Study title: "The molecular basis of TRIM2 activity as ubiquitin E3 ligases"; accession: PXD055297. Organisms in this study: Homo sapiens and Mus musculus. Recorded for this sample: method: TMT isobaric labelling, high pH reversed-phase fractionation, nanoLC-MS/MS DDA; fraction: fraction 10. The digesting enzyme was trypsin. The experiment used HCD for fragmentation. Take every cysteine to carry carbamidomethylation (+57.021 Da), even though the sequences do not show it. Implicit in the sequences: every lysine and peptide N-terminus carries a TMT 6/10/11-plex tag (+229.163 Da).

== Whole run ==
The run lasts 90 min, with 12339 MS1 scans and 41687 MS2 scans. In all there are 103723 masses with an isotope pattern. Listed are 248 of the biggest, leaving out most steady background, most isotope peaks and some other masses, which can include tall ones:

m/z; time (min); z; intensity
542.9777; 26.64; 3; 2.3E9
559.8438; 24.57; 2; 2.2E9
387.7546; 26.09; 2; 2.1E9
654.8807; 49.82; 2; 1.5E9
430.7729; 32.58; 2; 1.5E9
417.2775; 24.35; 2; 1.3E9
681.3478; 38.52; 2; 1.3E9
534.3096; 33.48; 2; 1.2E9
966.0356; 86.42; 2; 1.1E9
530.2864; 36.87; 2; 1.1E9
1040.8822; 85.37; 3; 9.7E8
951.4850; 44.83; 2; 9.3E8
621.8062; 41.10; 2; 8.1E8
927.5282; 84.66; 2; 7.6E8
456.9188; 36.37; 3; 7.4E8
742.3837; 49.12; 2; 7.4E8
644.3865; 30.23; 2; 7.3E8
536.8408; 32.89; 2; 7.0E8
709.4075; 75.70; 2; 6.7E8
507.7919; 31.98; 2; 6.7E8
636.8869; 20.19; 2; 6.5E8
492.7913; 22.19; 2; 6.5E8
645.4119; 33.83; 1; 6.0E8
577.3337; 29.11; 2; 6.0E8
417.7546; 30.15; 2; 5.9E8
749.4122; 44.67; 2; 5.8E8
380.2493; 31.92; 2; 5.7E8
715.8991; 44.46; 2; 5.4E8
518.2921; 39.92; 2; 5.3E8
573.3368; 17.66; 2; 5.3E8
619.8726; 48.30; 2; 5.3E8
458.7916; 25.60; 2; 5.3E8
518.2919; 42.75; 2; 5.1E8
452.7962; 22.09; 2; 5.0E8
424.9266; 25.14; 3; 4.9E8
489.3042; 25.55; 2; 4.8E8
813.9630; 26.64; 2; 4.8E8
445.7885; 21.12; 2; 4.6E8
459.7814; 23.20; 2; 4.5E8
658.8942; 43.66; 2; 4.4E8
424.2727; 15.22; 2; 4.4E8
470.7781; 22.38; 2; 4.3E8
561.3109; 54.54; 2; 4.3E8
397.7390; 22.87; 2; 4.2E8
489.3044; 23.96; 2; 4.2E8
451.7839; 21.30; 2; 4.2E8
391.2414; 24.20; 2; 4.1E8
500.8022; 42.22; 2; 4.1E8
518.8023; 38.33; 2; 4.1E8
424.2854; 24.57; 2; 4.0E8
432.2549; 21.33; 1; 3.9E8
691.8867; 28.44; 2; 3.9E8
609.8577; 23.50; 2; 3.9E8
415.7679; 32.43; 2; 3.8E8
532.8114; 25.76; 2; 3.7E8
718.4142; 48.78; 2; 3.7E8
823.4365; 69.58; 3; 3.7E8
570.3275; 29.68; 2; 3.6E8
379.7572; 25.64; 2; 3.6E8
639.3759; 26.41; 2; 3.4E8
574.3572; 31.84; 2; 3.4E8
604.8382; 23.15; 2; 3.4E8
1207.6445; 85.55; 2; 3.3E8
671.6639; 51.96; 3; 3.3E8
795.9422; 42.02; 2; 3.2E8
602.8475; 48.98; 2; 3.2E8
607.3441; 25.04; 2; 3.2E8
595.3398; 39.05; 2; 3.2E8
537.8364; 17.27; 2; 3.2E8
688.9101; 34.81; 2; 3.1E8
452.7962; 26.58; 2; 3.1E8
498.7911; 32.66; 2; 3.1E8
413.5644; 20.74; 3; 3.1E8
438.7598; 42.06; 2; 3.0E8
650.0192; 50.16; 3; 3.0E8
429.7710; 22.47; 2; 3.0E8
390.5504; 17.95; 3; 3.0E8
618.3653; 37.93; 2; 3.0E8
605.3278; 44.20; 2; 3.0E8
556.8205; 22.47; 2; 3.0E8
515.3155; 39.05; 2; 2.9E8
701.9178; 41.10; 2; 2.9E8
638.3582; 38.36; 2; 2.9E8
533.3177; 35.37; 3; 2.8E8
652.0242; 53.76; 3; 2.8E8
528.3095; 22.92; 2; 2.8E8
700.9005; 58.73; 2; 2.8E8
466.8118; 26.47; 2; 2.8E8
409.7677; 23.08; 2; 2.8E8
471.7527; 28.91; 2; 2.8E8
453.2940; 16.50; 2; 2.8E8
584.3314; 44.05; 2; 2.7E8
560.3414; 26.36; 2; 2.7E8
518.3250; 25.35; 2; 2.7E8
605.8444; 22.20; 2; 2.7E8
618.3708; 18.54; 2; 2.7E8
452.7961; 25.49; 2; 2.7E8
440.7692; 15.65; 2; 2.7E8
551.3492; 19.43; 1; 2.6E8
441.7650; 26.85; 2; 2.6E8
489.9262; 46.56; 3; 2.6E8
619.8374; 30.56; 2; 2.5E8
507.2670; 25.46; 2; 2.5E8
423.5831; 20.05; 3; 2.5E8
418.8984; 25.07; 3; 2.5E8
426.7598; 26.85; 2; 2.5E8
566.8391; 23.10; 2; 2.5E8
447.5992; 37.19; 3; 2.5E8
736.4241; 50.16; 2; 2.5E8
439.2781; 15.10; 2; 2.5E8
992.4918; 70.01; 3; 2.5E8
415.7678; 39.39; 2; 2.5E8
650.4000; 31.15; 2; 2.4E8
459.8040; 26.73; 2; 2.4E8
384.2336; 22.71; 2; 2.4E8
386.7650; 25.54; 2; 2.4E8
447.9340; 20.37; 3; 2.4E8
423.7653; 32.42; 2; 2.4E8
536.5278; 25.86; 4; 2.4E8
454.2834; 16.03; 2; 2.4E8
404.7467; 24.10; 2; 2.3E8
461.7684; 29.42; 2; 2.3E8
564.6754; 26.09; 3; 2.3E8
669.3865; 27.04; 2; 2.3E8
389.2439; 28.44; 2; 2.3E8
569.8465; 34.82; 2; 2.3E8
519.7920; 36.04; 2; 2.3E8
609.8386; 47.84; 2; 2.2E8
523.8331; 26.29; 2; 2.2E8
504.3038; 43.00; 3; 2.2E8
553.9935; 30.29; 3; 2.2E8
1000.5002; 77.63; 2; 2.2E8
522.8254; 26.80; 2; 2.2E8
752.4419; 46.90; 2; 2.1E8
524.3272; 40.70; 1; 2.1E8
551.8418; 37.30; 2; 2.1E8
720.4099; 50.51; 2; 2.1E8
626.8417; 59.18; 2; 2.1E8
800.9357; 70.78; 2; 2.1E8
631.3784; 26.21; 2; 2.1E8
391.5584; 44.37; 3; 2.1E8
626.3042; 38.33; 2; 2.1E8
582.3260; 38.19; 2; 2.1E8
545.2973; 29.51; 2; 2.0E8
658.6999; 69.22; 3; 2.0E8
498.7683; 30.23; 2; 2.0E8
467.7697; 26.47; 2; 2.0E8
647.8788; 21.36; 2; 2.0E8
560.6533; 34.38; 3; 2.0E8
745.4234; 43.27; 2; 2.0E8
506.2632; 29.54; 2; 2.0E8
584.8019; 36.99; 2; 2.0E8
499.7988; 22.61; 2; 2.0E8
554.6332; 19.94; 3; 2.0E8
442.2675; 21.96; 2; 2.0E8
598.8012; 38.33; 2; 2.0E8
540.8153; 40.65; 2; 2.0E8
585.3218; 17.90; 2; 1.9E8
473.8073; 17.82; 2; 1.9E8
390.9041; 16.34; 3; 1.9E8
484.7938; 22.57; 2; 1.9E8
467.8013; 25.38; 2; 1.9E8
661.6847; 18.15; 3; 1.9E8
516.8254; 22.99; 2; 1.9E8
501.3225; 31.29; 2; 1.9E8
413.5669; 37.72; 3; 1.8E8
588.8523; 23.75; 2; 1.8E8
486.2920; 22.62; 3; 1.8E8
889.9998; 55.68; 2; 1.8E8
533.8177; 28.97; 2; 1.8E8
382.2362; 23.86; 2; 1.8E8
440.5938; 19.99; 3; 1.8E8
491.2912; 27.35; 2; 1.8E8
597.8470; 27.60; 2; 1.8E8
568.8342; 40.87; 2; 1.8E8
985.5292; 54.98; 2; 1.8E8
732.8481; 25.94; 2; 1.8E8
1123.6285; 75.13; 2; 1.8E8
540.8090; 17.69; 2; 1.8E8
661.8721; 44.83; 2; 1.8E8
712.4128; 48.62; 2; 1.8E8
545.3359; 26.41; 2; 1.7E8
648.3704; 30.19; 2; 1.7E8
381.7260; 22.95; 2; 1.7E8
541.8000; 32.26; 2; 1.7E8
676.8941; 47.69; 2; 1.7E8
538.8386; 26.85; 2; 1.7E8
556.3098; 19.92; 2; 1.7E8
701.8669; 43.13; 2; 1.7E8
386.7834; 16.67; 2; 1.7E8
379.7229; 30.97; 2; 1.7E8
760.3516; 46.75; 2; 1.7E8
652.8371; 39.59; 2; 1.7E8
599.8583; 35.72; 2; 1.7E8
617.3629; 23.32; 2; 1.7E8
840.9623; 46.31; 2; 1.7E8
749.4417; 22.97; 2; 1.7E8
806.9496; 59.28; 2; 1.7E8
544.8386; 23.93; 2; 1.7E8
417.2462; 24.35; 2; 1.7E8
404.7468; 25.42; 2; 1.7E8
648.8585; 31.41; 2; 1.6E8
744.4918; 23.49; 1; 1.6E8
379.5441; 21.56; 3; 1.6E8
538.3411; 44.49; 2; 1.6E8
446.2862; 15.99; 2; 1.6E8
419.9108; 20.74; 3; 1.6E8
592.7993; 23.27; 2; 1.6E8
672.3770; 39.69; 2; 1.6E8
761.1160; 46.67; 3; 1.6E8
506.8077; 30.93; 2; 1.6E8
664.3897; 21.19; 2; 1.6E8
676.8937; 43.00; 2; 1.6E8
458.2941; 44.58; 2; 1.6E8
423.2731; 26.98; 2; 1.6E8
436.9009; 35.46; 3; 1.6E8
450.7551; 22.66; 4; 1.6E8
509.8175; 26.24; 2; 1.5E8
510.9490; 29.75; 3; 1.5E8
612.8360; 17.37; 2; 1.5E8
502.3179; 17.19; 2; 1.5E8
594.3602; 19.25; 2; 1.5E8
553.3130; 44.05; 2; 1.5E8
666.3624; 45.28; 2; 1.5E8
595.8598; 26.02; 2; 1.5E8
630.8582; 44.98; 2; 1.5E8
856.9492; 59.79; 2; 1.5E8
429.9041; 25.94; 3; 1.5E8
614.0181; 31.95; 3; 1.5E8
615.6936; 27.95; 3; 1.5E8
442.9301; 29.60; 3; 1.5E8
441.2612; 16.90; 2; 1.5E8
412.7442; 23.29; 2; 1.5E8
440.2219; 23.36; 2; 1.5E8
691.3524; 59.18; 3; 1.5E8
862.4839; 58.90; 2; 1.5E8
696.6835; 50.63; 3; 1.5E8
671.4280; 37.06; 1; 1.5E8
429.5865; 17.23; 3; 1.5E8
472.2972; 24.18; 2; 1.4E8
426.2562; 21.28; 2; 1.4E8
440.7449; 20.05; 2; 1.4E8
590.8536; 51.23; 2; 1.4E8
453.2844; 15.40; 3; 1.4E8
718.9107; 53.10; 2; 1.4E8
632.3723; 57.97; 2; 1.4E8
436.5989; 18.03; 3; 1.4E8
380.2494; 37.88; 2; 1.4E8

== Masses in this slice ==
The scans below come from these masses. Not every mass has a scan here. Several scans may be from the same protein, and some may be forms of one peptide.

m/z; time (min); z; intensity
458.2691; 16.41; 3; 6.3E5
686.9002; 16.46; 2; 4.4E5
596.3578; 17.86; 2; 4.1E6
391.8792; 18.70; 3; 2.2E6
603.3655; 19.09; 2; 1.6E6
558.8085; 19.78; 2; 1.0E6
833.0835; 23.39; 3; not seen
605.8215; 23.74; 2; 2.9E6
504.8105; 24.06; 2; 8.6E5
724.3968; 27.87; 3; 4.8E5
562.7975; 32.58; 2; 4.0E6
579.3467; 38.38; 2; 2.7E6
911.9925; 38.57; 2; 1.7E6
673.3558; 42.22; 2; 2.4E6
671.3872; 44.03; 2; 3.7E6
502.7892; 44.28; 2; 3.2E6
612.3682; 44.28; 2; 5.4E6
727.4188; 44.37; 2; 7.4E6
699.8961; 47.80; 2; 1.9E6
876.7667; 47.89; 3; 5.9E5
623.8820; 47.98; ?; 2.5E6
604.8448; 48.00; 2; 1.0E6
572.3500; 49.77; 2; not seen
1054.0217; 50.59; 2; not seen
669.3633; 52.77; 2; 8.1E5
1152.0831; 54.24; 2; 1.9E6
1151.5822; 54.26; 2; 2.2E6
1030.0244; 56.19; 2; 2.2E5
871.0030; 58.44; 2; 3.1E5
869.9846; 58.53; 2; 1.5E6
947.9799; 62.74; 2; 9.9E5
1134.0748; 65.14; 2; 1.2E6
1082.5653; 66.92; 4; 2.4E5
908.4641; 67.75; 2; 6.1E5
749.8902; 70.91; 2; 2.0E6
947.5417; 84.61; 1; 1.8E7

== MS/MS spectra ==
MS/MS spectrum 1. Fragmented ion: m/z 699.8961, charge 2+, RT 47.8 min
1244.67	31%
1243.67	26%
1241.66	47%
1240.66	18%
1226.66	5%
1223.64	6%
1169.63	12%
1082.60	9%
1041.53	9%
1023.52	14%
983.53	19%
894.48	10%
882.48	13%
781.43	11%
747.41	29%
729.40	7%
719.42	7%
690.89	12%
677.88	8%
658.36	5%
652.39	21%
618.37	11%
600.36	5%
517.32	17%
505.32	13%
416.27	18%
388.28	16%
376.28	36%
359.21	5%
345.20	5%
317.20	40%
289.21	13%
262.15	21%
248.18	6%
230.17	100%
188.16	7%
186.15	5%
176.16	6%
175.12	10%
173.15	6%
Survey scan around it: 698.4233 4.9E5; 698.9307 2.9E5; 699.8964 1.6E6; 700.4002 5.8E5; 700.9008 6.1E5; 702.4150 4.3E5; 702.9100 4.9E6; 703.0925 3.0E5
Putative peptide: SVTTEFEK [99%]
Labelled peaks: 230.17 = whole tag, 289.21 = a1+, 317.20 = b1+, 376.28 = y1+, 388.28 = a2+, 416.27 = b2+, 505.32 = y2+, 517.32 = b3+, 600.36 = b4-H2O+, 618.37 = b4+, 652.39 = y3+, 690.89 = prec-H2O++, 719.42 = a5+, 729.40 = b5-H2O+, 747.41 = b5+, 781.43 = y4+, 882.48 = y5+, 894.48 = b6+, 983.53 = y6+, 1023.52 = b7+, 1082.60 = y7+

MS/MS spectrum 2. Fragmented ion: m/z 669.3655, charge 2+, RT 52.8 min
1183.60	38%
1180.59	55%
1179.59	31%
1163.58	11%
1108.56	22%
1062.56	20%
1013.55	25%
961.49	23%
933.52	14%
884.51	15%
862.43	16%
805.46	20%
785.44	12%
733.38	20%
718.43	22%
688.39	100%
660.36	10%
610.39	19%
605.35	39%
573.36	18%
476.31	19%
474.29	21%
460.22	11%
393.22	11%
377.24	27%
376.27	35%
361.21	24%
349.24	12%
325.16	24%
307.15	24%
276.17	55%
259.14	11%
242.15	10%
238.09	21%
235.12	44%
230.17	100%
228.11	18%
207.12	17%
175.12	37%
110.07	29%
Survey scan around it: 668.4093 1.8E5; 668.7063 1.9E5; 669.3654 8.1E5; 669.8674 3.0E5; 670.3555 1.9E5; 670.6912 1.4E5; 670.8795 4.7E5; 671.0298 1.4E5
Putative peptide: FVELSQETR [99%]
Labelled peaks: 175.12 = y1+, 230.17 = whole tag, 259.14 = y2-NH3+, 276.17 = y2+, 349.24 = a1+, 377.24 = b1+, 476.31 = b2+, 605.35 = b3+, 660.36 = prec-H2O++, 718.43 = b4+, 733.38 = y6+, 805.46 = b5+, 862.43 = y7+, 933.52 = b6+, 961.49 = y8+, 1062.56 = b7+

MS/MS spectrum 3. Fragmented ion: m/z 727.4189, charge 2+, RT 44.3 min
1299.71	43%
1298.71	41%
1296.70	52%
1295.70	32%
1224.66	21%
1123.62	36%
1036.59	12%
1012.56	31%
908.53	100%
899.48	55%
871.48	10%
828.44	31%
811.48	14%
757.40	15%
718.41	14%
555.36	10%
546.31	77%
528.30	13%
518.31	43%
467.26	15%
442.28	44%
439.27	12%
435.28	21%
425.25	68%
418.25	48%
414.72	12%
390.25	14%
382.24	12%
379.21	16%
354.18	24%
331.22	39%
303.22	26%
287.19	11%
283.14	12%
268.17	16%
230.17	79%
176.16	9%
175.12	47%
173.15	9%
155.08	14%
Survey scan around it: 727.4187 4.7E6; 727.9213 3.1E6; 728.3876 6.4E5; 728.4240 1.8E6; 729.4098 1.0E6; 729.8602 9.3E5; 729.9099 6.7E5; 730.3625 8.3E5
Putative peptide: TSQPGGAALPGLR [99%]
Labelled peaks: 155.08 = int PG, 175.12 = y1+, 230.17 = whole tag, 268.17 = int LPG, 283.14 = int QPG, 303.22 = a1+, 331.22 = b1+, 354.18 = int PGGAA, 390.25 = a2+, 418.25 = b2+, 425.25 = y4-NH3+, 442.28 = y4+, 467.26 = int PGGAAL, 518.31 = a3+, 528.30 = b3-H2O+, 546.31 = b3+, 555.36 = y5+, 718.41 = prec-H2O++, 757.40 = b6+, 811.48 = y9+, 828.44 = b7+, 871.48 = a8+, 899.48 = b8+, 908.53 = y10+, 1012.56 = b9+, 1036.59 = y11+, 1123.62 = y12+

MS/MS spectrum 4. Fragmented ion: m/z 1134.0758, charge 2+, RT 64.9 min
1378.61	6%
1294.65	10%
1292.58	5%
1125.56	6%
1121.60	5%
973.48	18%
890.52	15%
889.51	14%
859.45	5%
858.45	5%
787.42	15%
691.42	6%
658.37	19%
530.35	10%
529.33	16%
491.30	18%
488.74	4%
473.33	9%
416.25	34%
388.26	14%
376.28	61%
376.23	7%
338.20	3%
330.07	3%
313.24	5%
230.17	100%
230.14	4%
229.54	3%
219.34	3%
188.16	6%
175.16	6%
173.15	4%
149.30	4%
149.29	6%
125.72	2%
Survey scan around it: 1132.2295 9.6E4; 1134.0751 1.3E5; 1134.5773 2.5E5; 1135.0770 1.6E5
Putative peptide: WLEEADSSSGSPTSIDK [99%]
Labelled peaks: 230.17 = whole tag, 376.28 = y1+, 388.26 = a1+, 416.25 = b1+, 491.30 = y2+, 529.33 = b2+, 658.37 = b3+, 691.42 = y4+, 787.42 = b4+, 858.45 = b5+, 889.51 = y6+, 890.52 = y6+ isotope, 973.48 = b6+, 1125.56 = prec-NH3++, 1294.65 = y11+, 1378.61 = b11+

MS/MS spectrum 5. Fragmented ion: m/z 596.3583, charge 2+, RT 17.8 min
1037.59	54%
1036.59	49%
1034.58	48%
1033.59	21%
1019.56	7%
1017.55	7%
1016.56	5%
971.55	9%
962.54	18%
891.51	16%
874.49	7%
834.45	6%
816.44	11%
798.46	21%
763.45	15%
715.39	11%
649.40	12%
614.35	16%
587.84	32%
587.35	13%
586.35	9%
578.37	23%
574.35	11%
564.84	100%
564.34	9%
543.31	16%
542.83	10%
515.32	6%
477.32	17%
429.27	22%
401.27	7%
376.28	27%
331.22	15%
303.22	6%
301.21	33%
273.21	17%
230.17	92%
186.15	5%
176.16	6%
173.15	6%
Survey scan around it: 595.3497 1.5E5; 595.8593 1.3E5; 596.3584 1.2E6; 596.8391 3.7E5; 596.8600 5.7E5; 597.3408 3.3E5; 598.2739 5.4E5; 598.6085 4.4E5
Putative peptide: AQNATTK [99%]
Labelled peaks: 230.17 = whole tag, 273.21 = a1+, 301.21 = b1+, 376.28 = y1+, 401.27 = a2+, 429.27 = b2+, 477.32 = y2+, 515.32 = a3+, 543.31 = b3+, 578.37 = y3+, 587.35 = prec-H2O++, 587.84 = prec-NH3++, 614.35 = b4+, 649.40 = y4+, 715.39 = b5+, 763.45 = y5+, 816.44 = b6+, 874.49 = y6-NH3+, 891.51 = y6+

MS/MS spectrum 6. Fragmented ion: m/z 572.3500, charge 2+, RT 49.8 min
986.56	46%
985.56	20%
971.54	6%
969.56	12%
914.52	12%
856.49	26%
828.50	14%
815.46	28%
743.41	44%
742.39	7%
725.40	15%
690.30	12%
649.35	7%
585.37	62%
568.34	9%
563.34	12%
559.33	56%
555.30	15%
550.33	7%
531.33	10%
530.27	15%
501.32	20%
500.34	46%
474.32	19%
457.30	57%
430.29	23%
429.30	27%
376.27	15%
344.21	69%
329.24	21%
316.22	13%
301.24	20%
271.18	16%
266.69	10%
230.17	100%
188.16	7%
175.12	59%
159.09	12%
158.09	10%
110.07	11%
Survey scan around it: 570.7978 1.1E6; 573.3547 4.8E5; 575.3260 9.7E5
Putative peptide: VTEPSILR [98%]
Labelled peaks: 158.09 = y1-NH3+, 175.12 = y1+, 230.17 = whole tag, 271.18 = y2-NH3+, 301.24 = a1+, 329.24 = b1+, 430.29 = b2+, 531.33 = a3+, 559.33 = b3+, 563.34 = prec-H2O++, 568.34 = y5-NH3+, 585.37 = y5+, 725.40 = b5-H2O+, 743.41 = b5+, 815.46 = y7+, 828.50 = a6+, 856.49 = b6+

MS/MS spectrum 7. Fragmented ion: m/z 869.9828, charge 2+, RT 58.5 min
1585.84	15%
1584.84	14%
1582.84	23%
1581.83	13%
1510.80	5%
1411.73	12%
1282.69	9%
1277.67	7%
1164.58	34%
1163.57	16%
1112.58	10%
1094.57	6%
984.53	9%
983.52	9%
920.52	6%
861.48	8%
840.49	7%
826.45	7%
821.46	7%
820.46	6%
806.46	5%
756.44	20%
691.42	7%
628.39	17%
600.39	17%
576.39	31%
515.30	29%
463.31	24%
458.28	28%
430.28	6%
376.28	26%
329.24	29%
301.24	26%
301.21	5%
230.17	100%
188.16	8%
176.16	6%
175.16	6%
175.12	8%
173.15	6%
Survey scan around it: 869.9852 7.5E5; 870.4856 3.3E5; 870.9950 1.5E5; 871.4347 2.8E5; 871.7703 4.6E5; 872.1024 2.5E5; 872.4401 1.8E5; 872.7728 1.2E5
Putative peptide: VEGIQYEDISK [99%]
Labelled peaks: 230.17 = whole tag, 301.24 = a1+, 329.24 = b1+, 376.28 = y1+, 430.28 = a2+, 458.28 = b2+, 463.31 = y2+, 515.30 = b3+, 576.39 = y3+, 600.39 = a4+, 628.39 = b4+, 691.42 = y4+, 756.44 = b5+, 820.46 = y5+, 861.48 = prec-NH3++, 983.52 = y6+, 1163.57 = b8+

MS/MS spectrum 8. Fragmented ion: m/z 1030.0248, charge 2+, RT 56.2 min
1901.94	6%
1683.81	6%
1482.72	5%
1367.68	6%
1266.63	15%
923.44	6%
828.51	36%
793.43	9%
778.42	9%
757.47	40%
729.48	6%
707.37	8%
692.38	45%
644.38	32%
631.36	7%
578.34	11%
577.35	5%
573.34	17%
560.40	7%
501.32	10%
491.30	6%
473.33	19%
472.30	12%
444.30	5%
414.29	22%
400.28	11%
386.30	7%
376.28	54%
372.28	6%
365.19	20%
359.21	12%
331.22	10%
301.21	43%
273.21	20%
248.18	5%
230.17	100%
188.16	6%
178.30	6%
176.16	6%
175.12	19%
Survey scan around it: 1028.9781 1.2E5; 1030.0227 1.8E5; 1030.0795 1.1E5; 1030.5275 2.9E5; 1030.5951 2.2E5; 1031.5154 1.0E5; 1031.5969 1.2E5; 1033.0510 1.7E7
Putative peptide: unidentified

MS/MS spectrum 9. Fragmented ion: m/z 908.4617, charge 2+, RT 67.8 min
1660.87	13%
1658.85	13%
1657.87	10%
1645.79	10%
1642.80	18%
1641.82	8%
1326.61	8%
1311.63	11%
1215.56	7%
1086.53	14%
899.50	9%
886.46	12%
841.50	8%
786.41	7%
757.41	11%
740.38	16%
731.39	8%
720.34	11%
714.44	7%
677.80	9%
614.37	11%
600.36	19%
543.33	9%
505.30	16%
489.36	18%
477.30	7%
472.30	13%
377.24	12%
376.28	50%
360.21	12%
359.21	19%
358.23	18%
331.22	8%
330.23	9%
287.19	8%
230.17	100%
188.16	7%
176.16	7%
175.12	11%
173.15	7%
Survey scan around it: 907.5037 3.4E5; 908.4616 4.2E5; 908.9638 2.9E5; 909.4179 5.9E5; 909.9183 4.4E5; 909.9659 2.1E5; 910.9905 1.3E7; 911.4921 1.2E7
Putative peptide: GAFPESYSPTVFER [90%]
Labelled peaks: 175.12 = y1+, 230.17 = whole tag, 287.19 = b1+, 330.23 = a2+, 358.23 = b2+, 477.30 = a3+, 505.30 = b3+, 731.39 = b5+, 1311.63 = y11+, 1641.82 = b13+

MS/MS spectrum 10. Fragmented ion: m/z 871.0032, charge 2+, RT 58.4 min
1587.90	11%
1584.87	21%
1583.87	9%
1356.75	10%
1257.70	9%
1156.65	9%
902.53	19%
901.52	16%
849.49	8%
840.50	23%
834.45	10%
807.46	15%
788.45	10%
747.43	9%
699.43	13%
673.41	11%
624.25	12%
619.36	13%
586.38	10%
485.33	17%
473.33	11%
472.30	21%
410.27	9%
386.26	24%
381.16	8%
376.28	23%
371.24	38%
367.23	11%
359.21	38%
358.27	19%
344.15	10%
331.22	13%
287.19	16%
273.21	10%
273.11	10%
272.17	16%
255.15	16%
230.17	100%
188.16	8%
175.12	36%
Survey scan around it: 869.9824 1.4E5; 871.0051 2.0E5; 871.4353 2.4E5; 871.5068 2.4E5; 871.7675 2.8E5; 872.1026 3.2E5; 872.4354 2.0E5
Putative peptide: GVVTSVEPGTPTVLR [99%]
Labelled peaks: 175.12 = y1+, 230.17 = whole tag, 287.19 = b1+, 358.27 = a2+, 386.26 = b2+, 485.33 = b3+, 586.38 = b4+, 673.41 = b5+, 840.50 = y8+, 901.52 = b7+, 1156.65 = b10+

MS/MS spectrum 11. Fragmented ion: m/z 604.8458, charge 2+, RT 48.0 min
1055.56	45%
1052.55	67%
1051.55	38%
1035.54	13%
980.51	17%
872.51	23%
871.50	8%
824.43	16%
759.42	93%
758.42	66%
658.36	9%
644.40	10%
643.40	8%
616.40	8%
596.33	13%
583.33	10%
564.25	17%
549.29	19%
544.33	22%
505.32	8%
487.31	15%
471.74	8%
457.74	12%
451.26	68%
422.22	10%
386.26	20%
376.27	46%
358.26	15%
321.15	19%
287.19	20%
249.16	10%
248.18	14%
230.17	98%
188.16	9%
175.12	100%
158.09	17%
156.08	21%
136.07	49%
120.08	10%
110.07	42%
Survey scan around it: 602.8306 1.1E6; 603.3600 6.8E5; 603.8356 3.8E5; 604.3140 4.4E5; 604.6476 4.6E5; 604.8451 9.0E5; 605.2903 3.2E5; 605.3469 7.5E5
Putative peptide: GVTGVDLYR [99%]
Labelled peaks: 136.07 = immonium Y, 158.09 = y1-NH3+, 175.12 = y1+, 230.17 = whole tag, 287.19 = b1+, 321.15 = y2-NH3+, 358.26 = a2+, 386.26 = b2+, 451.26 = y3+, 487.31 = b3+, 544.33 = b4+, 596.33 = prec-NH3++, 643.40 = b5+, 758.42 = b6+, 871.50 = b7+

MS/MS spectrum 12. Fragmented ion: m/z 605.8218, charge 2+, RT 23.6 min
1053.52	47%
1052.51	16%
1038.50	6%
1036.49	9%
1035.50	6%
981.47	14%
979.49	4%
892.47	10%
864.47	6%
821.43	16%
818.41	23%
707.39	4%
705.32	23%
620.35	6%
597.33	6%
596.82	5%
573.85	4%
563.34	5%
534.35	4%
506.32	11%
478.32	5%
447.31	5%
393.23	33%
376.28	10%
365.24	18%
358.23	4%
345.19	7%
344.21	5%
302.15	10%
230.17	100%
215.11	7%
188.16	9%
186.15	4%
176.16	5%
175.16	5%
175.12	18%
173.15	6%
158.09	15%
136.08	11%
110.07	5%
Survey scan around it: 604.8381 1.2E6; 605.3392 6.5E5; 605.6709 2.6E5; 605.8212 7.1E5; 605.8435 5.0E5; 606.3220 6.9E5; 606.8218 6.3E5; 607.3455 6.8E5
Putative peptide: YLGGSGGASGR [99%]
Labelled peaks: 136.08 = immonium Y, 158.09 = y1-NH3+, 175.12 = y1+, 215.11 = y2-NH3+, 230.17 = whole tag, 302.15 = y3-NH3+, 365.24 = a1+, 393.23 = b1+, 478.32 = a2+, 506.32 = b2+, 563.34 = b3+, 596.82 = prec-H2O++, 620.35 = b4+, 705.32 = y9+, 707.39 = b5+, 818.41 = y10+, 821.43 = b7+, 864.47 = a8+, 892.47 = b8+, 979.49 = b9+

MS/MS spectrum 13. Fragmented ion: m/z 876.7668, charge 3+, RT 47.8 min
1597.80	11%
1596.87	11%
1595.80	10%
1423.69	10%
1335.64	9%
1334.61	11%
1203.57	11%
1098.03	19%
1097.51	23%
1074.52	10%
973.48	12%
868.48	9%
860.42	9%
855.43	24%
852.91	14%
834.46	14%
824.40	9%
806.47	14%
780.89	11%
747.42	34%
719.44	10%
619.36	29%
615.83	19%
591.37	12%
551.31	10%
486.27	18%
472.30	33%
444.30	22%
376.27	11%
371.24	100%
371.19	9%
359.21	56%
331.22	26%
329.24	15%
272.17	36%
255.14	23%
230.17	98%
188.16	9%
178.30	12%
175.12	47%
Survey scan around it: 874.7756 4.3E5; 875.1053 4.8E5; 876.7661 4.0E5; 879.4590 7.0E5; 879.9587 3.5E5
Putative peptide: EIFQSM(ox)SNTDEKEEDVPR [99%]
Labelled peaks: 175.12 = y1+, 230.17 = whole tag, 255.14 = y2-NH3+, 272.17 = y2+, 331.22 = a1+, 359.21 = b1+, 371.24 = y3+, 444.30 = a2+, 472.30 = b2+, 486.27 = y4+, 551.31 = y7++, 591.37 = a3+, 615.83 = y8++, 619.36 = b3+, 747.42 = b4+, 780.89 = y11++, 824.40 = y12++, 834.46 = b5+, 855.43 = prec-CH4SO+++

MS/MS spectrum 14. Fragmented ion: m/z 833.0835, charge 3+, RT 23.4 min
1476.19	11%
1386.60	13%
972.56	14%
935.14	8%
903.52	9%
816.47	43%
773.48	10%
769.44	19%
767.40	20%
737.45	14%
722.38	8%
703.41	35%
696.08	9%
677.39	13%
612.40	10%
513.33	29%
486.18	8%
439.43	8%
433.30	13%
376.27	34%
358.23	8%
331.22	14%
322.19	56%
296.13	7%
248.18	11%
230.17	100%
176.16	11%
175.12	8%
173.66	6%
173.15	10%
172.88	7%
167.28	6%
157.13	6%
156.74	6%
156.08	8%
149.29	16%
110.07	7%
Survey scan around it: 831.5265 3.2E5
Putative peptide: no confident match

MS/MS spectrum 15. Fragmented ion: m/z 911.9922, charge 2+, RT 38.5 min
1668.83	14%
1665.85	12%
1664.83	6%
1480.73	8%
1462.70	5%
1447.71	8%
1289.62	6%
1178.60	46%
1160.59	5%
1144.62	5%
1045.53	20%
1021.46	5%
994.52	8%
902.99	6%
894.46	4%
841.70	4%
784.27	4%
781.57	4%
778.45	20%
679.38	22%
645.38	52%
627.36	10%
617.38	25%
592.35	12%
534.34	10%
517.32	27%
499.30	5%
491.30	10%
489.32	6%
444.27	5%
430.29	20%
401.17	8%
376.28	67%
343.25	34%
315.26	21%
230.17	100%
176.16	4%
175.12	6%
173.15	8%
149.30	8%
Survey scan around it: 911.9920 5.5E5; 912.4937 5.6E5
Putative peptide: LSSQPSTDVSTDK [99%]
Labelled peaks: 230.17 = whole tag, 315.26 = a1+, 343.25 = b1+, 376.28 = y1+, 401.17 = int PSTD, 430.29 = b2+, 489.32 = a3+, 491.30 = y2+, 499.30 = b3-H2O+, 517.32 = b3+, 592.35 = y3+, 617.38 = a4+, 627.36 = b4-H2O+, 645.38 = b4+, 679.38 = y4+, 778.45 = y5+, 902.99 = prec-H2O++, 994.52 = y7+, 1045.53 = b8+, 1178.60 = y9+, 1447.71 = b12+, 1480.73 = y12+

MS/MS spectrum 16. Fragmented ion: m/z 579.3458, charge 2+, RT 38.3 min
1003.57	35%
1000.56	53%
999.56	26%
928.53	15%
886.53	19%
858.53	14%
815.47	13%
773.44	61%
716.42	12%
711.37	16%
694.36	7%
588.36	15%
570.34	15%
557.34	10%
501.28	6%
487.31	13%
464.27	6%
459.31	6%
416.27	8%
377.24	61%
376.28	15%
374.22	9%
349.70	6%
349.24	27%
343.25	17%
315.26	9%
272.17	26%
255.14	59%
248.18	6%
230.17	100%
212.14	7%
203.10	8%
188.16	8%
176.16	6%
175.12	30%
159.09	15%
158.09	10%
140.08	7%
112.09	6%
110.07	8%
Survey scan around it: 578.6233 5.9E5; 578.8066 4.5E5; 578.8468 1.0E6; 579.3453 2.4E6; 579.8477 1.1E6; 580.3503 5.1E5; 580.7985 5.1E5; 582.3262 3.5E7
Putative peptide: GSITQGIPR [99%]
Labelled peaks: 112.09 = immonium R-NH3, 158.09 = y1-NH3+, 175.12 = y1+, 230.17 = whole tag, 255.14 = y2-NH3+, 272.17 = y2+, 374.22 = b2+, 459.31 = a3+, 487.31 = b3+, 570.34 = y5+, 588.36 = b4+, 716.42 = b5+, 773.44 = b6+, 858.53 = a7+, 886.53 = b7+

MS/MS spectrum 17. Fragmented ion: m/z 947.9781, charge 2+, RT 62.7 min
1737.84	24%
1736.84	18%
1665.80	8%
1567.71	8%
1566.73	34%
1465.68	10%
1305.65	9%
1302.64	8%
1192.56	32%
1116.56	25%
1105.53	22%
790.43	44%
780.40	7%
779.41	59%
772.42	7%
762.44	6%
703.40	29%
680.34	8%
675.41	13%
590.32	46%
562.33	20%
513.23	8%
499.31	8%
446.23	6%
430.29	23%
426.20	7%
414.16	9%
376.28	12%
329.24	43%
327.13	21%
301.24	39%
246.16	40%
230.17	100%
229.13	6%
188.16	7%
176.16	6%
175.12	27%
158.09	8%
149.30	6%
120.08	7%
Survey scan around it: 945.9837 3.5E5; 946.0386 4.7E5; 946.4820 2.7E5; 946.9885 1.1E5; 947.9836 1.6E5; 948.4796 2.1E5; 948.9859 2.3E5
Putative peptide: VTCISPNDVSFAEAR [99%]
Labelled peaks: 120.08 = immonium F, 158.09 = y1-NH3+, 175.12 = y1+, 229.13 = y2-NH3+, 230.17 = whole tag, 246.16 = y2+, 301.24 = a1+, 327.13 = int PND, 329.24 = b1+, 414.16 = int SPND, 426.20 = int PNDV, 430.29 = b2+, 446.23 = y4+, 513.23 = int PNDVS, 562.33 = a3+, 590.32 = b3+, 675.41 = a4+, 680.34 = y6+, 703.40 = b4+, 762.44 = a5+, 772.42 = b5-H2O+, 779.41 = y7+, 790.43 = b5+, 1105.53 = y10+, 1116.56 = b8+, 1192.56 = y11+, 1305.65 = y12+, 1465.68 = y13+, 1566.73 = y14+

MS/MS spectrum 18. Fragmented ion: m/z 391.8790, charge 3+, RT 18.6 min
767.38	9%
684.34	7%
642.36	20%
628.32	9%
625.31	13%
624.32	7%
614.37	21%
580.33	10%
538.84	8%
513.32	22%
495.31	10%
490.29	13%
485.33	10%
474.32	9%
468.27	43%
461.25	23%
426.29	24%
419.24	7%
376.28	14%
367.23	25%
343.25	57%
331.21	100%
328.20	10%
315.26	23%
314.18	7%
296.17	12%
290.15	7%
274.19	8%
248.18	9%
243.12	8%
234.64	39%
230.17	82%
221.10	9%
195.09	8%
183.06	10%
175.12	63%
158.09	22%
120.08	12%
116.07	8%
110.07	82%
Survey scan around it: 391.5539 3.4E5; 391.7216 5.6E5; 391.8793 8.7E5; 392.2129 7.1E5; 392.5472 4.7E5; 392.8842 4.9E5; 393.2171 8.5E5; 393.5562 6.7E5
Putative peptide: LM(ox)SEHGVR [99%]
Labelled peaks: 110.07 = immonium H, 158.09 = y1-NH3+, 175.12 = y1+, 195.09 = int HG, 230.17 = whole tag, 234.64 = y4++, 274.19 = y2+, 290.15 = y5-H2O++, 314.18 = y3-NH3+, 315.26 = a1+, 331.21 = y3+, 343.25 = b1+, 426.29 = b2-CH4SO+, 468.27 = y4+, 490.29 = b2+, 513.32 = b3-CH4SO+, 642.36 = b4-CH4SO+, 684.34 = y6+, 767.38 = y7-CH4SO+

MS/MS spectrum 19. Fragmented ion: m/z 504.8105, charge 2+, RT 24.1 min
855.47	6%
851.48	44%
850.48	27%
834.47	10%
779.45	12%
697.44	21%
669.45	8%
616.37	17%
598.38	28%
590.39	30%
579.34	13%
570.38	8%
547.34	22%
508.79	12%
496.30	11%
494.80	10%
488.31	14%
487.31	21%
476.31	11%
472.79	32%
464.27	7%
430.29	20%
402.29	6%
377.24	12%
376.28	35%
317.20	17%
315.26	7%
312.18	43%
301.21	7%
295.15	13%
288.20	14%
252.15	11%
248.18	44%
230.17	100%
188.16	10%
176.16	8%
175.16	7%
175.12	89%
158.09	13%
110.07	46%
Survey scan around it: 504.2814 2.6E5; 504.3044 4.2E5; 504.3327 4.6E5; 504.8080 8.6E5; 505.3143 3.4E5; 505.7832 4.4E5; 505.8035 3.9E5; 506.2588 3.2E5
Putative peptide: SLPAVHR [95%]
Labelled peaks: 110.07 = immonium H, 158.09 = y1-NH3+, 175.12 = y1+, 230.17 = whole tag, 295.15 = y2-NH3+, 312.18 = y2+, 317.20 = b1+, 402.29 = a2+, 430.29 = b2+, 464.27 = y4-H2O+, 496.30 = prec-NH3++, 570.38 = a4+, 579.34 = y5+, 598.38 = b4+, 669.45 = a5+, 697.44 = b5+

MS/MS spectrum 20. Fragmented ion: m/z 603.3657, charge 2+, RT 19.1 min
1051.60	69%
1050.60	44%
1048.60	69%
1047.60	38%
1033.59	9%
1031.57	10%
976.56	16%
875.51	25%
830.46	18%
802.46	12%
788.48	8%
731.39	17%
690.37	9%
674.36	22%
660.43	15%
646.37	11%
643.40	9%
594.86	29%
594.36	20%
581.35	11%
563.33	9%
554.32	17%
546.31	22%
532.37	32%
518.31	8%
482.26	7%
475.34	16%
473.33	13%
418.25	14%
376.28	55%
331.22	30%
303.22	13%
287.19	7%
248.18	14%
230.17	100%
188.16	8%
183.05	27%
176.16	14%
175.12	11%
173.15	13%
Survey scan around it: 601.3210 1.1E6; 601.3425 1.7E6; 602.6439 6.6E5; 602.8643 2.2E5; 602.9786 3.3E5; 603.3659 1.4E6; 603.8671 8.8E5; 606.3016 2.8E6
Putative peptide: TSQQGVK [99%]
Labelled peaks: 230.17 = whole tag, 303.22 = a1+, 331.22 = b1+, 376.28 = y1+, 418.25 = b2+, 475.34 = y2+, 518.31 = a3+, 532.37 = y3+, 546.31 = b3+, 594.36 = prec-H2O++, 594.86 = prec-NH3++, 643.40 = y4-NH3+, 646.37 = a4+, 660.43 = y4+, 674.36 = b4+, 731.39 = b5+, 788.48 = y5+, 802.46 = a6+, 830.46 = b6+, 875.51 = y6+

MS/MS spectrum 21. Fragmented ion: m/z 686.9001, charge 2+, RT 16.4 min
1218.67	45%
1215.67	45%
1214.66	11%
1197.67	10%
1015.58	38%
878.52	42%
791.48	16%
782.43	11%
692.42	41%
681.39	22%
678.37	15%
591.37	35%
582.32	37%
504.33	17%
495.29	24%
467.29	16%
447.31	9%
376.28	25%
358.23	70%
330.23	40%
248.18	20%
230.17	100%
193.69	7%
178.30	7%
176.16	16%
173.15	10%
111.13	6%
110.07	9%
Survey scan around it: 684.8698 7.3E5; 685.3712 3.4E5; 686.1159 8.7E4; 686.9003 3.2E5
Putative peptide: QHSVTSQK [99%]
Labelled peaks: 110.07 = immonium H, 230.17 = whole tag, 330.23 = a1+, 358.23 = b1+, 376.28 = y1+, 467.29 = a2+, 495.29 = b2+, 504.33 = y2+, 582.32 = b3+, 591.37 = y3+, 681.39 = b4+, 692.42 = y4+, 782.43 = b5+, 791.48 = y5+, 878.52 = y6+, 1015.58 = y7+

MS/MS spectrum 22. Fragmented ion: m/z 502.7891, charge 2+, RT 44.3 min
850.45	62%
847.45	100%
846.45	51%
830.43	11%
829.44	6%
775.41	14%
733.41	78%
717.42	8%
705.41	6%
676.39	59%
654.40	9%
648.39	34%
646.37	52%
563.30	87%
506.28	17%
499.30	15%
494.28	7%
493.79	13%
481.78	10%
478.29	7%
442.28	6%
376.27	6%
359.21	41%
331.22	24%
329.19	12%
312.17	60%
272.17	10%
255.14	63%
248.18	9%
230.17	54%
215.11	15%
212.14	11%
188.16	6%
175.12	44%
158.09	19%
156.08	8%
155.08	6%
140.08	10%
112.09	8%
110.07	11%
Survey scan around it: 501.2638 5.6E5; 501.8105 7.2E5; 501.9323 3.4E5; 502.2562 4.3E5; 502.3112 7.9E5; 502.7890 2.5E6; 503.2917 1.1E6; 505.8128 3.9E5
Putative peptide: EFGLGPR [99%]
Labelled peaks: 112.09 = immonium R-NH3, 155.08 = int GP, 158.09 = y1-NH3+, 175.12 = y1+, 230.17 = whole tag, 255.14 = y2-NH3+, 272.17 = y2+, 312.17 = y3-NH3+, 329.19 = y3+, 331.22 = a1+, 359.21 = b1+, 442.28 = y4+, 478.29 = a2+, 493.79 = prec-H2O++, 499.30 = y5+, 506.28 = b2+, 563.30 = b3+, 646.37 = y6+, 648.39 = a4+, 676.39 = b4+, 705.41 = a5+, 733.41 = b5+

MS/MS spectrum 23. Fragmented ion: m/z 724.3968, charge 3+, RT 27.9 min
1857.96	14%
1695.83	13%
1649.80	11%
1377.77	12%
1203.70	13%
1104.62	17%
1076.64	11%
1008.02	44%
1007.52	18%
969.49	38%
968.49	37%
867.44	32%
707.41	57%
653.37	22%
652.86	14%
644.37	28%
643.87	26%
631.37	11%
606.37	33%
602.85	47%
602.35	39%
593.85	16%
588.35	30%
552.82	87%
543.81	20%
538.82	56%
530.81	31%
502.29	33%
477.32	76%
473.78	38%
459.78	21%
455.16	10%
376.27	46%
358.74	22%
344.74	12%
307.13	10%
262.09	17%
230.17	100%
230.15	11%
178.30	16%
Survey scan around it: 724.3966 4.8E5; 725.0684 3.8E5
Putative peptide: KETEGTVTCTETK [99%]
Labelled peaks: 230.17 = whole tag, 262.09 = int TC, 358.74 = b2++, 376.27 = y1+, 473.78 = b4++, 477.32 = y2+, 502.29 = b5++, 543.81 = b6-H2O++, 552.82 = b6++, 588.35 = y3-H2O+, 602.35 = b7++, 602.85 = b7++ isotope, 606.37 = y3+, 643.87 = b8-H2O++, 644.37 = b8-NH3++, 707.41 = y4+, 867.44 = y5+, 968.49 = y6+, 969.49 = y6+ isotope, 1076.64 = a6+, 1104.62 = b6+, 1203.70 = b7+

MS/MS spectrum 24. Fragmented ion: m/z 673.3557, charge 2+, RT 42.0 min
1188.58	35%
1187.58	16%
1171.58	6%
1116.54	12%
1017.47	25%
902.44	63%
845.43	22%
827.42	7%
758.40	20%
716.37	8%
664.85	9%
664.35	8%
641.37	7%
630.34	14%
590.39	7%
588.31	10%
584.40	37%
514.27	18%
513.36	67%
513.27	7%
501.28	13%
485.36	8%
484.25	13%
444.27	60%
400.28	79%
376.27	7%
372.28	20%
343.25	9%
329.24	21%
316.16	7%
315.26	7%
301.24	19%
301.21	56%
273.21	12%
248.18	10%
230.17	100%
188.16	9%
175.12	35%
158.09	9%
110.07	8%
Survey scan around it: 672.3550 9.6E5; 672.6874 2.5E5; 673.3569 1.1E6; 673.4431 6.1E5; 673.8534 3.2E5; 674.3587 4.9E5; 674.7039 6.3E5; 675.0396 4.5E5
Putative peptide: VDWQSPAGTR [99%]
Labelled peaks: 158.09 = y1-NH3+, 175.12 = y1+, 230.17 = whole tag, 301.24 = a1+, 316.16 = y3-NH3+, 329.24 = b1+, 444.27 = b2+, 484.25 = y5-NH3+, 501.28 = y5+, 588.31 = y6+, 630.34 = b3+, 664.35 = prec-H2O++, 664.85 = prec-H2O++ isotope, 716.37 = y7+, 758.40 = b4+, 827.42 = b5-H2O+, 845.43 = b5+, 902.44 = y8+, 1017.47 = y9+

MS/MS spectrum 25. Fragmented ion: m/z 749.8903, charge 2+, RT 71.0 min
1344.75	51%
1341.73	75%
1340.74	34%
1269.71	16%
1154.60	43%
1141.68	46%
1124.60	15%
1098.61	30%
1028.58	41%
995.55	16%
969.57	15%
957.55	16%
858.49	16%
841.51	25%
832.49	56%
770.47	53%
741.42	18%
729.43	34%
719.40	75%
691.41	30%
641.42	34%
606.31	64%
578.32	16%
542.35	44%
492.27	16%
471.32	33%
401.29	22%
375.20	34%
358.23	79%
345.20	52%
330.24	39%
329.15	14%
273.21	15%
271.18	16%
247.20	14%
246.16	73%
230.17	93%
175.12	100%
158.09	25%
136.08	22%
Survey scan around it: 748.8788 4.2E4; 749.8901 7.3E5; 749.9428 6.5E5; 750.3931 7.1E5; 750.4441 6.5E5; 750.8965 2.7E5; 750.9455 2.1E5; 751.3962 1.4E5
Putative peptide: DFNLLYEEAR [99%]
Labelled peaks: 136.08 = immonium Y, 158.09 = y1-NH3+, 175.12 = y1+, 230.17 = whole tag, 246.16 = y2+, 345.20 = b1+, 375.20 = y3+, 492.27 = b2+, 578.32 = a3+, 606.31 = b3+, 691.41 = a4+, 719.40 = b4+, 832.49 = b5+, 995.55 = b6+, 1124.60 = b7+, 1154.60 = y9+
Likely interfering peptide: QIAVEAQEILR, charge 2, m/z 749.94; its peaks: 401.29 = y3+, 471.32 = b2+, 542.35 = b3+, 641.42 = b4+, 729.43 = y6+, 770.47 = b5+, 841.51 = b6+, 957.55 = y8+, 969.57 = b7+, 1028.58 = y9+, 1098.61 = b8+, 1141.68 = y10+

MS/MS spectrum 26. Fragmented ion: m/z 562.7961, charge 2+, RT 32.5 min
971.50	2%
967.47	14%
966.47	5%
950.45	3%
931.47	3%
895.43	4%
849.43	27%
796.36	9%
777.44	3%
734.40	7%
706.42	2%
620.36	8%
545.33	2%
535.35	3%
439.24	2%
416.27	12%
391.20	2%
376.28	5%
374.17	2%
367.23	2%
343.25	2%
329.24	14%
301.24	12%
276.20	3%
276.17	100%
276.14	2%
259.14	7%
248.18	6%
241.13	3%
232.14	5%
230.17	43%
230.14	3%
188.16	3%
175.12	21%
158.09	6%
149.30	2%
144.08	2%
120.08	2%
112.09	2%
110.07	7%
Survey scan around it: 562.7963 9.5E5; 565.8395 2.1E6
Putative peptide: VSFGNDTR [90%]
Labelled peaks: 112.09 = immonium R-NH3, 120.08 = immonium F, 158.09 = y1-NH3+, 175.12 = y1+, 230.17 = whole tag, 259.14 = y2-NH3+, 276.17 = y2+, 301.24 = a1+, 329.24 = b1+, 374.17 = y3-NH3+, 416.27 = b2+, 545.33 = b3-H2O+, 620.36 = b4+, 734.40 = b5+, 796.36 = y7+, 849.43 = b6+

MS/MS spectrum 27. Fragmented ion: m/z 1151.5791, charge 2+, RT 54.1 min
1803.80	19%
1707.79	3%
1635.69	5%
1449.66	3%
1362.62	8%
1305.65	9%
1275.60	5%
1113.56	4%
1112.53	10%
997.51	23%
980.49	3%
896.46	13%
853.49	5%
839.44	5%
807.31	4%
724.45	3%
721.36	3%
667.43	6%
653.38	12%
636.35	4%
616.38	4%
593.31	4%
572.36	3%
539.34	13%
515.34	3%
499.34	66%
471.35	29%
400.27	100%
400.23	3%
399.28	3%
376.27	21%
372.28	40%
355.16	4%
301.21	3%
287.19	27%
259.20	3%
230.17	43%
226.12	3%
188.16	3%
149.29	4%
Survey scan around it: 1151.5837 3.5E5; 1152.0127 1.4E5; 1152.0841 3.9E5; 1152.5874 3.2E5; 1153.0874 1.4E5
Putative peptide: GLVPAGESSYDTGGENYK [99%]
Labelled peaks: 226.12 = int PAG, 230.17 = whole tag, 259.20 = a1+, 287.19 = b1+, 355.16 = int PAGE, 372.28 = a2+, 376.27 = y1+, 400.27 = b2+, 471.35 = a3+, 499.34 = b3+, 539.34 = y2+, 636.35 = y3-NH3+, 653.38 = y3+, 667.43 = b5+, 724.45 = b6+, 839.44 = y5+, 853.49 = b7+, 896.46 = y6+, 980.49 = y7-NH3+, 997.51 = y7+, 1112.53 = y8+, 1275.60 = y9+, 1305.65 = b11+, 1362.62 = y10+, 1449.66 = y11+, 1803.80 = y15+

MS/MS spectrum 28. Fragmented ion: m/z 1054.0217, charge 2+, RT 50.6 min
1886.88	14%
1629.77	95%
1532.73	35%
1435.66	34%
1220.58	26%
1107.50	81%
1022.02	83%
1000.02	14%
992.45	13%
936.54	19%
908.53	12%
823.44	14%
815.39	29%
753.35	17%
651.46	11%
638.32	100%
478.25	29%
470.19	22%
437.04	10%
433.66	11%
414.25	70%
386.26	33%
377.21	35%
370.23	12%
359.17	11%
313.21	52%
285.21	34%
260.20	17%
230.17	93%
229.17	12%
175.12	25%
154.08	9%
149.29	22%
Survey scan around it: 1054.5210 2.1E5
Putative peptide: M(ox)TPPGGTLPGAEDVYGGSR [99%]
Labelled peaks: 175.12 = y1+, 230.17 = whole tag, 359.17 = y4-NH3+, 377.21 = b1+, 414.25 = b2-CH4SO+, 470.19 = int PGAED, 478.25 = b2+, 638.32 = y6+, 753.35 = y7+, 815.39 = y17++, 823.44 = b7-CH4SO+, 992.45 = y10-H2O+, 1022.02 = prec-CH4SO++, 1107.50 = y11+, 1220.58 = y12+, 1435.66 = y15+, 1532.73 = y16+, 1629.77 = y17+

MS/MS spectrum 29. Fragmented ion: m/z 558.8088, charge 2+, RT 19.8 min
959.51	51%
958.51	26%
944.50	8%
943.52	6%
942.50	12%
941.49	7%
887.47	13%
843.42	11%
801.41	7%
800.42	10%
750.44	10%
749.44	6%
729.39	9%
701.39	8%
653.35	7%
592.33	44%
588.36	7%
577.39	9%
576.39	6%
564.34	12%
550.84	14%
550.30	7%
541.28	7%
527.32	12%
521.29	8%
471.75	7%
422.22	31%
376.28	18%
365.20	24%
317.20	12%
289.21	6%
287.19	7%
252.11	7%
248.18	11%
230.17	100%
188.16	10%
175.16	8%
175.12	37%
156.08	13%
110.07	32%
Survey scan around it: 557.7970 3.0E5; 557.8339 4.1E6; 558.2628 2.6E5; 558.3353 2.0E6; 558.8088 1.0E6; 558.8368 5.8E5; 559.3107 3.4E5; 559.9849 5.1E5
Putative peptide: SFGAHNVR [99%]
Labelled peaks: 110.07 = immonium H, 175.12 = y1+, 230.17 = whole tag, 289.21 = a1+, 317.20 = b1+, 365.20 = b5++, 422.22 = b6++, 471.75 = b7++, 521.29 = b3+, 550.30 = prec-NH3++, 592.33 = b4+, 653.35 = y6+, 701.39 = a5+, 729.39 = b5+, 800.42 = y7+, 843.42 = b6+, 942.50 = b7+

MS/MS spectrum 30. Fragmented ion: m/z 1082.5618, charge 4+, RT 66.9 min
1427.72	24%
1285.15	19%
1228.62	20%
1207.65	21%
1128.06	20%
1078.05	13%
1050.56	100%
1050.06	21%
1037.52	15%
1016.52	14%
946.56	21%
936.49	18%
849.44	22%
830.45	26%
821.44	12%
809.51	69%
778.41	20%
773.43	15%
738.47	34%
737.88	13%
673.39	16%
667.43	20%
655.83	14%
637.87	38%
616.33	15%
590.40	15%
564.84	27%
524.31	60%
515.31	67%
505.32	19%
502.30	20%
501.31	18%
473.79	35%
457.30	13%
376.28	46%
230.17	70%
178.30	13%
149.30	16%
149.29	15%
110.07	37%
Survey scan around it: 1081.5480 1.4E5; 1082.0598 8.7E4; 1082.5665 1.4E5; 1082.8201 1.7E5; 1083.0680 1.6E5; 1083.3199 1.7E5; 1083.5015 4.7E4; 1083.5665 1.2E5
Putative peptide: VAGPLAAHTVQAEANVNSITTEEKDDAVTSAGSEEK [99%]
Labelled peaks: 110.07 = immonium H, 230.17 = whole tag, 376.28 = y1+, 457.30 = b3+, 473.79 = b8++, 505.32 = y2+, 515.31 = b9-H2O++, 524.31 = b9++, 564.84 = b10-H2O++, 637.87 = b11++, 667.43 = b5+, 673.39 = b12++, 738.47 = b6+, 773.43 = b14++, 778.41 = y5+, 809.51 = b7+, 821.44 = b15-H2O++, 830.45 = b15++, 849.44 = y6+, 936.49 = y7+, 946.56 = b8+, 1037.52 = y8+, 1078.05 = prec-H2O++++, 1128.06 = y17++, 1207.65 = y10+, 1285.15 = y20++

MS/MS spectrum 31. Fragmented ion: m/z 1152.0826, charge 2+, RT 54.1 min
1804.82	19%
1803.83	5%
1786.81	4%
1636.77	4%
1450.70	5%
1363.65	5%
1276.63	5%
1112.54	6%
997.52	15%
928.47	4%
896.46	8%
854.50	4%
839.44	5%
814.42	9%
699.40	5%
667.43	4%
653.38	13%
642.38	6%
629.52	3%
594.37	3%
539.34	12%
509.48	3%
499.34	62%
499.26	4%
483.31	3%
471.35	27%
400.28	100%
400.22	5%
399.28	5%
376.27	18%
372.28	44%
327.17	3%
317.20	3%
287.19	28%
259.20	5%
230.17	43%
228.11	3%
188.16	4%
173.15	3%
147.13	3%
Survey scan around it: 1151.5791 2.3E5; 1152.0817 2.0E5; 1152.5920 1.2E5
Putative peptide: GLVPAGESSYDTGGENYK via the M+1 peak [99%]
Labelled peaks: 230.17 = whole tag, 259.20 = a1+, 287.19 = b1+, 372.28 = a2+, 376.27 = y1+, 400.28 = b2+, 471.35 = a3+, 499.34 = b3+, 539.34 = y2+, 653.38 = y3+, 667.43 = b5+, 839.44 = y5+, 896.46 = y6+, 997.52 = y7+, 1112.54 = y8+, 1786.81 = y15-NH3+, 1803.83 = y15+, 1804.82 = y15+ isotope

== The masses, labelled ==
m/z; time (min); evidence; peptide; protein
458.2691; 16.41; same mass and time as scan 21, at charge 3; QHSVTSQK; Bod1l
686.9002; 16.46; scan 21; QHSVTSQK; Bod1l
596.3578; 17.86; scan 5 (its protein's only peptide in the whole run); AQNATTK; Maged1 (rests on one peptide)
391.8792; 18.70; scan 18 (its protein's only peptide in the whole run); LM(ox)SEHGVR; Suclg2 (rests on one peptide)
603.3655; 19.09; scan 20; TSQQGVK; Ltbp1
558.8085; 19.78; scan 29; SFGAHNVR; Ecsit
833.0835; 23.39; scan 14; not assigned; -
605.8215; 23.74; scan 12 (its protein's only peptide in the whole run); YLGGSGGASGR; Samd1 (rests on one peptide)
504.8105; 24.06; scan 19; SLPAVHR; Tbcd
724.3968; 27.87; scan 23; KETEGTVTCTETK; Bod1l
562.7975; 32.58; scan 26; VSFGNDTR; a variant or close relative of Kif1a
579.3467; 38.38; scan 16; GSITQGIPR; Ncor2
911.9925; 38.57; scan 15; LSSQPSTDVSTDK; Bod1l
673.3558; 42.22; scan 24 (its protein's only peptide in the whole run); VDWQSPAGTR; Tmem177 (rests on one peptide)
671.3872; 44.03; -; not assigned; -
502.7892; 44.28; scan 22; EFGLGPR; Gpalpp1
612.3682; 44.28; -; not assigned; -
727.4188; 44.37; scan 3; TSQPGGAALPGLR; Ltbp1
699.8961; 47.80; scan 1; SVTTEFEK; Gpalpp1
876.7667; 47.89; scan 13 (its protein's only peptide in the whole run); EIFQSM(ox)SNTDEKEEDVPR; Nol8 (rests on one peptide)
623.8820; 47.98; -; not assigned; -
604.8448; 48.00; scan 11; GVTGVDLYR; Ncor2
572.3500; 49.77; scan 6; VTEPSILR; Kif1a
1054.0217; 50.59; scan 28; M(ox)TPPGGTLPGAEDVYGGSR; Pou3f2
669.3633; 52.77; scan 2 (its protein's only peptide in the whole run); FVELSQETR; Ssh2 (rests on one peptide)
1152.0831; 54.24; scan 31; GLVPAGESSYDTGGENYK via the M+1 peak; Ltbp1
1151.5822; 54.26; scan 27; GLVPAGESSYDTGGENYK; Ltbp1
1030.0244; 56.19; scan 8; not assigned; -
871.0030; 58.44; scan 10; GVVTSVEPGTPTVLR; Ncor2
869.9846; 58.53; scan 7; VEGIQYEDISK; Kin
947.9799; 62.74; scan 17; VTCISPNDVSFAEAR; Tbcd
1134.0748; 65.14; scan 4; WLEEADSSSGSPTSIDK; Pou3f2
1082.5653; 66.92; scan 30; VAGPLAAHTVQAEANVNSITTEEKDDAVTSAGSEEK; Bod1l
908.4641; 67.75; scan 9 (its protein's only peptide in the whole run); GAFPESYSPTVFER; Rhod (rests on one peptide)
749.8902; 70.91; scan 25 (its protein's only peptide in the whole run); DFNLLYEEAR; Kctd15 (rests on one peptide)
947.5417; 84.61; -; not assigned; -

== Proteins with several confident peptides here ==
- Scans 1 and 22: 2 peptides of GPALPP motifs-containing protein 1 (Gpalpp1, Q69ZC8). These scans cover residues 165-172 and 207-213 of its 346 residues.
- Scans 3, 20, 27 and 31: 3 peptides of Latent-transforming growth factor beta-binding protein 1 (Ltbp1, Q8CG19). These scans cover residues 83-95, 461-467 and 1397-1414 of its 1712 residues.
- Scans 4 and 28: 2 peptides of POU domain, class 3, transcription factor 2 (Pou3f2, P31360). These scans cover residues 333-349 and 414-432 of its 445 residues.
- Scans 6 and 26: 2 peptides of Kinesin-like protein KIF1A (Kif1a, P33173) or of its close relatives.
- Scans 10, 11 and 16: 3 peptides of Nuclear receptor corepressor 2 (Ncor2, Q9WU42). These scans cover residues 1320-1328, 1587-1595 and 1840-1854 of its 2472 residues.
- Scans 15, 21, 23 and 30: 4 peptides of Biorientation of chromosomes in cell division protein 1-like 1 (Bod1l, E9Q6J5). These scans cover residues 235-247, 853-860, 1606-1641 and 1696-1708 of its 3032 residues.
- Scans 17 and 19: 2 peptides of Tubulin-specific chaperone D (Tbcd, Q8BYA0). These scans cover residues 42-48 and 803-817 of its 1196 residues.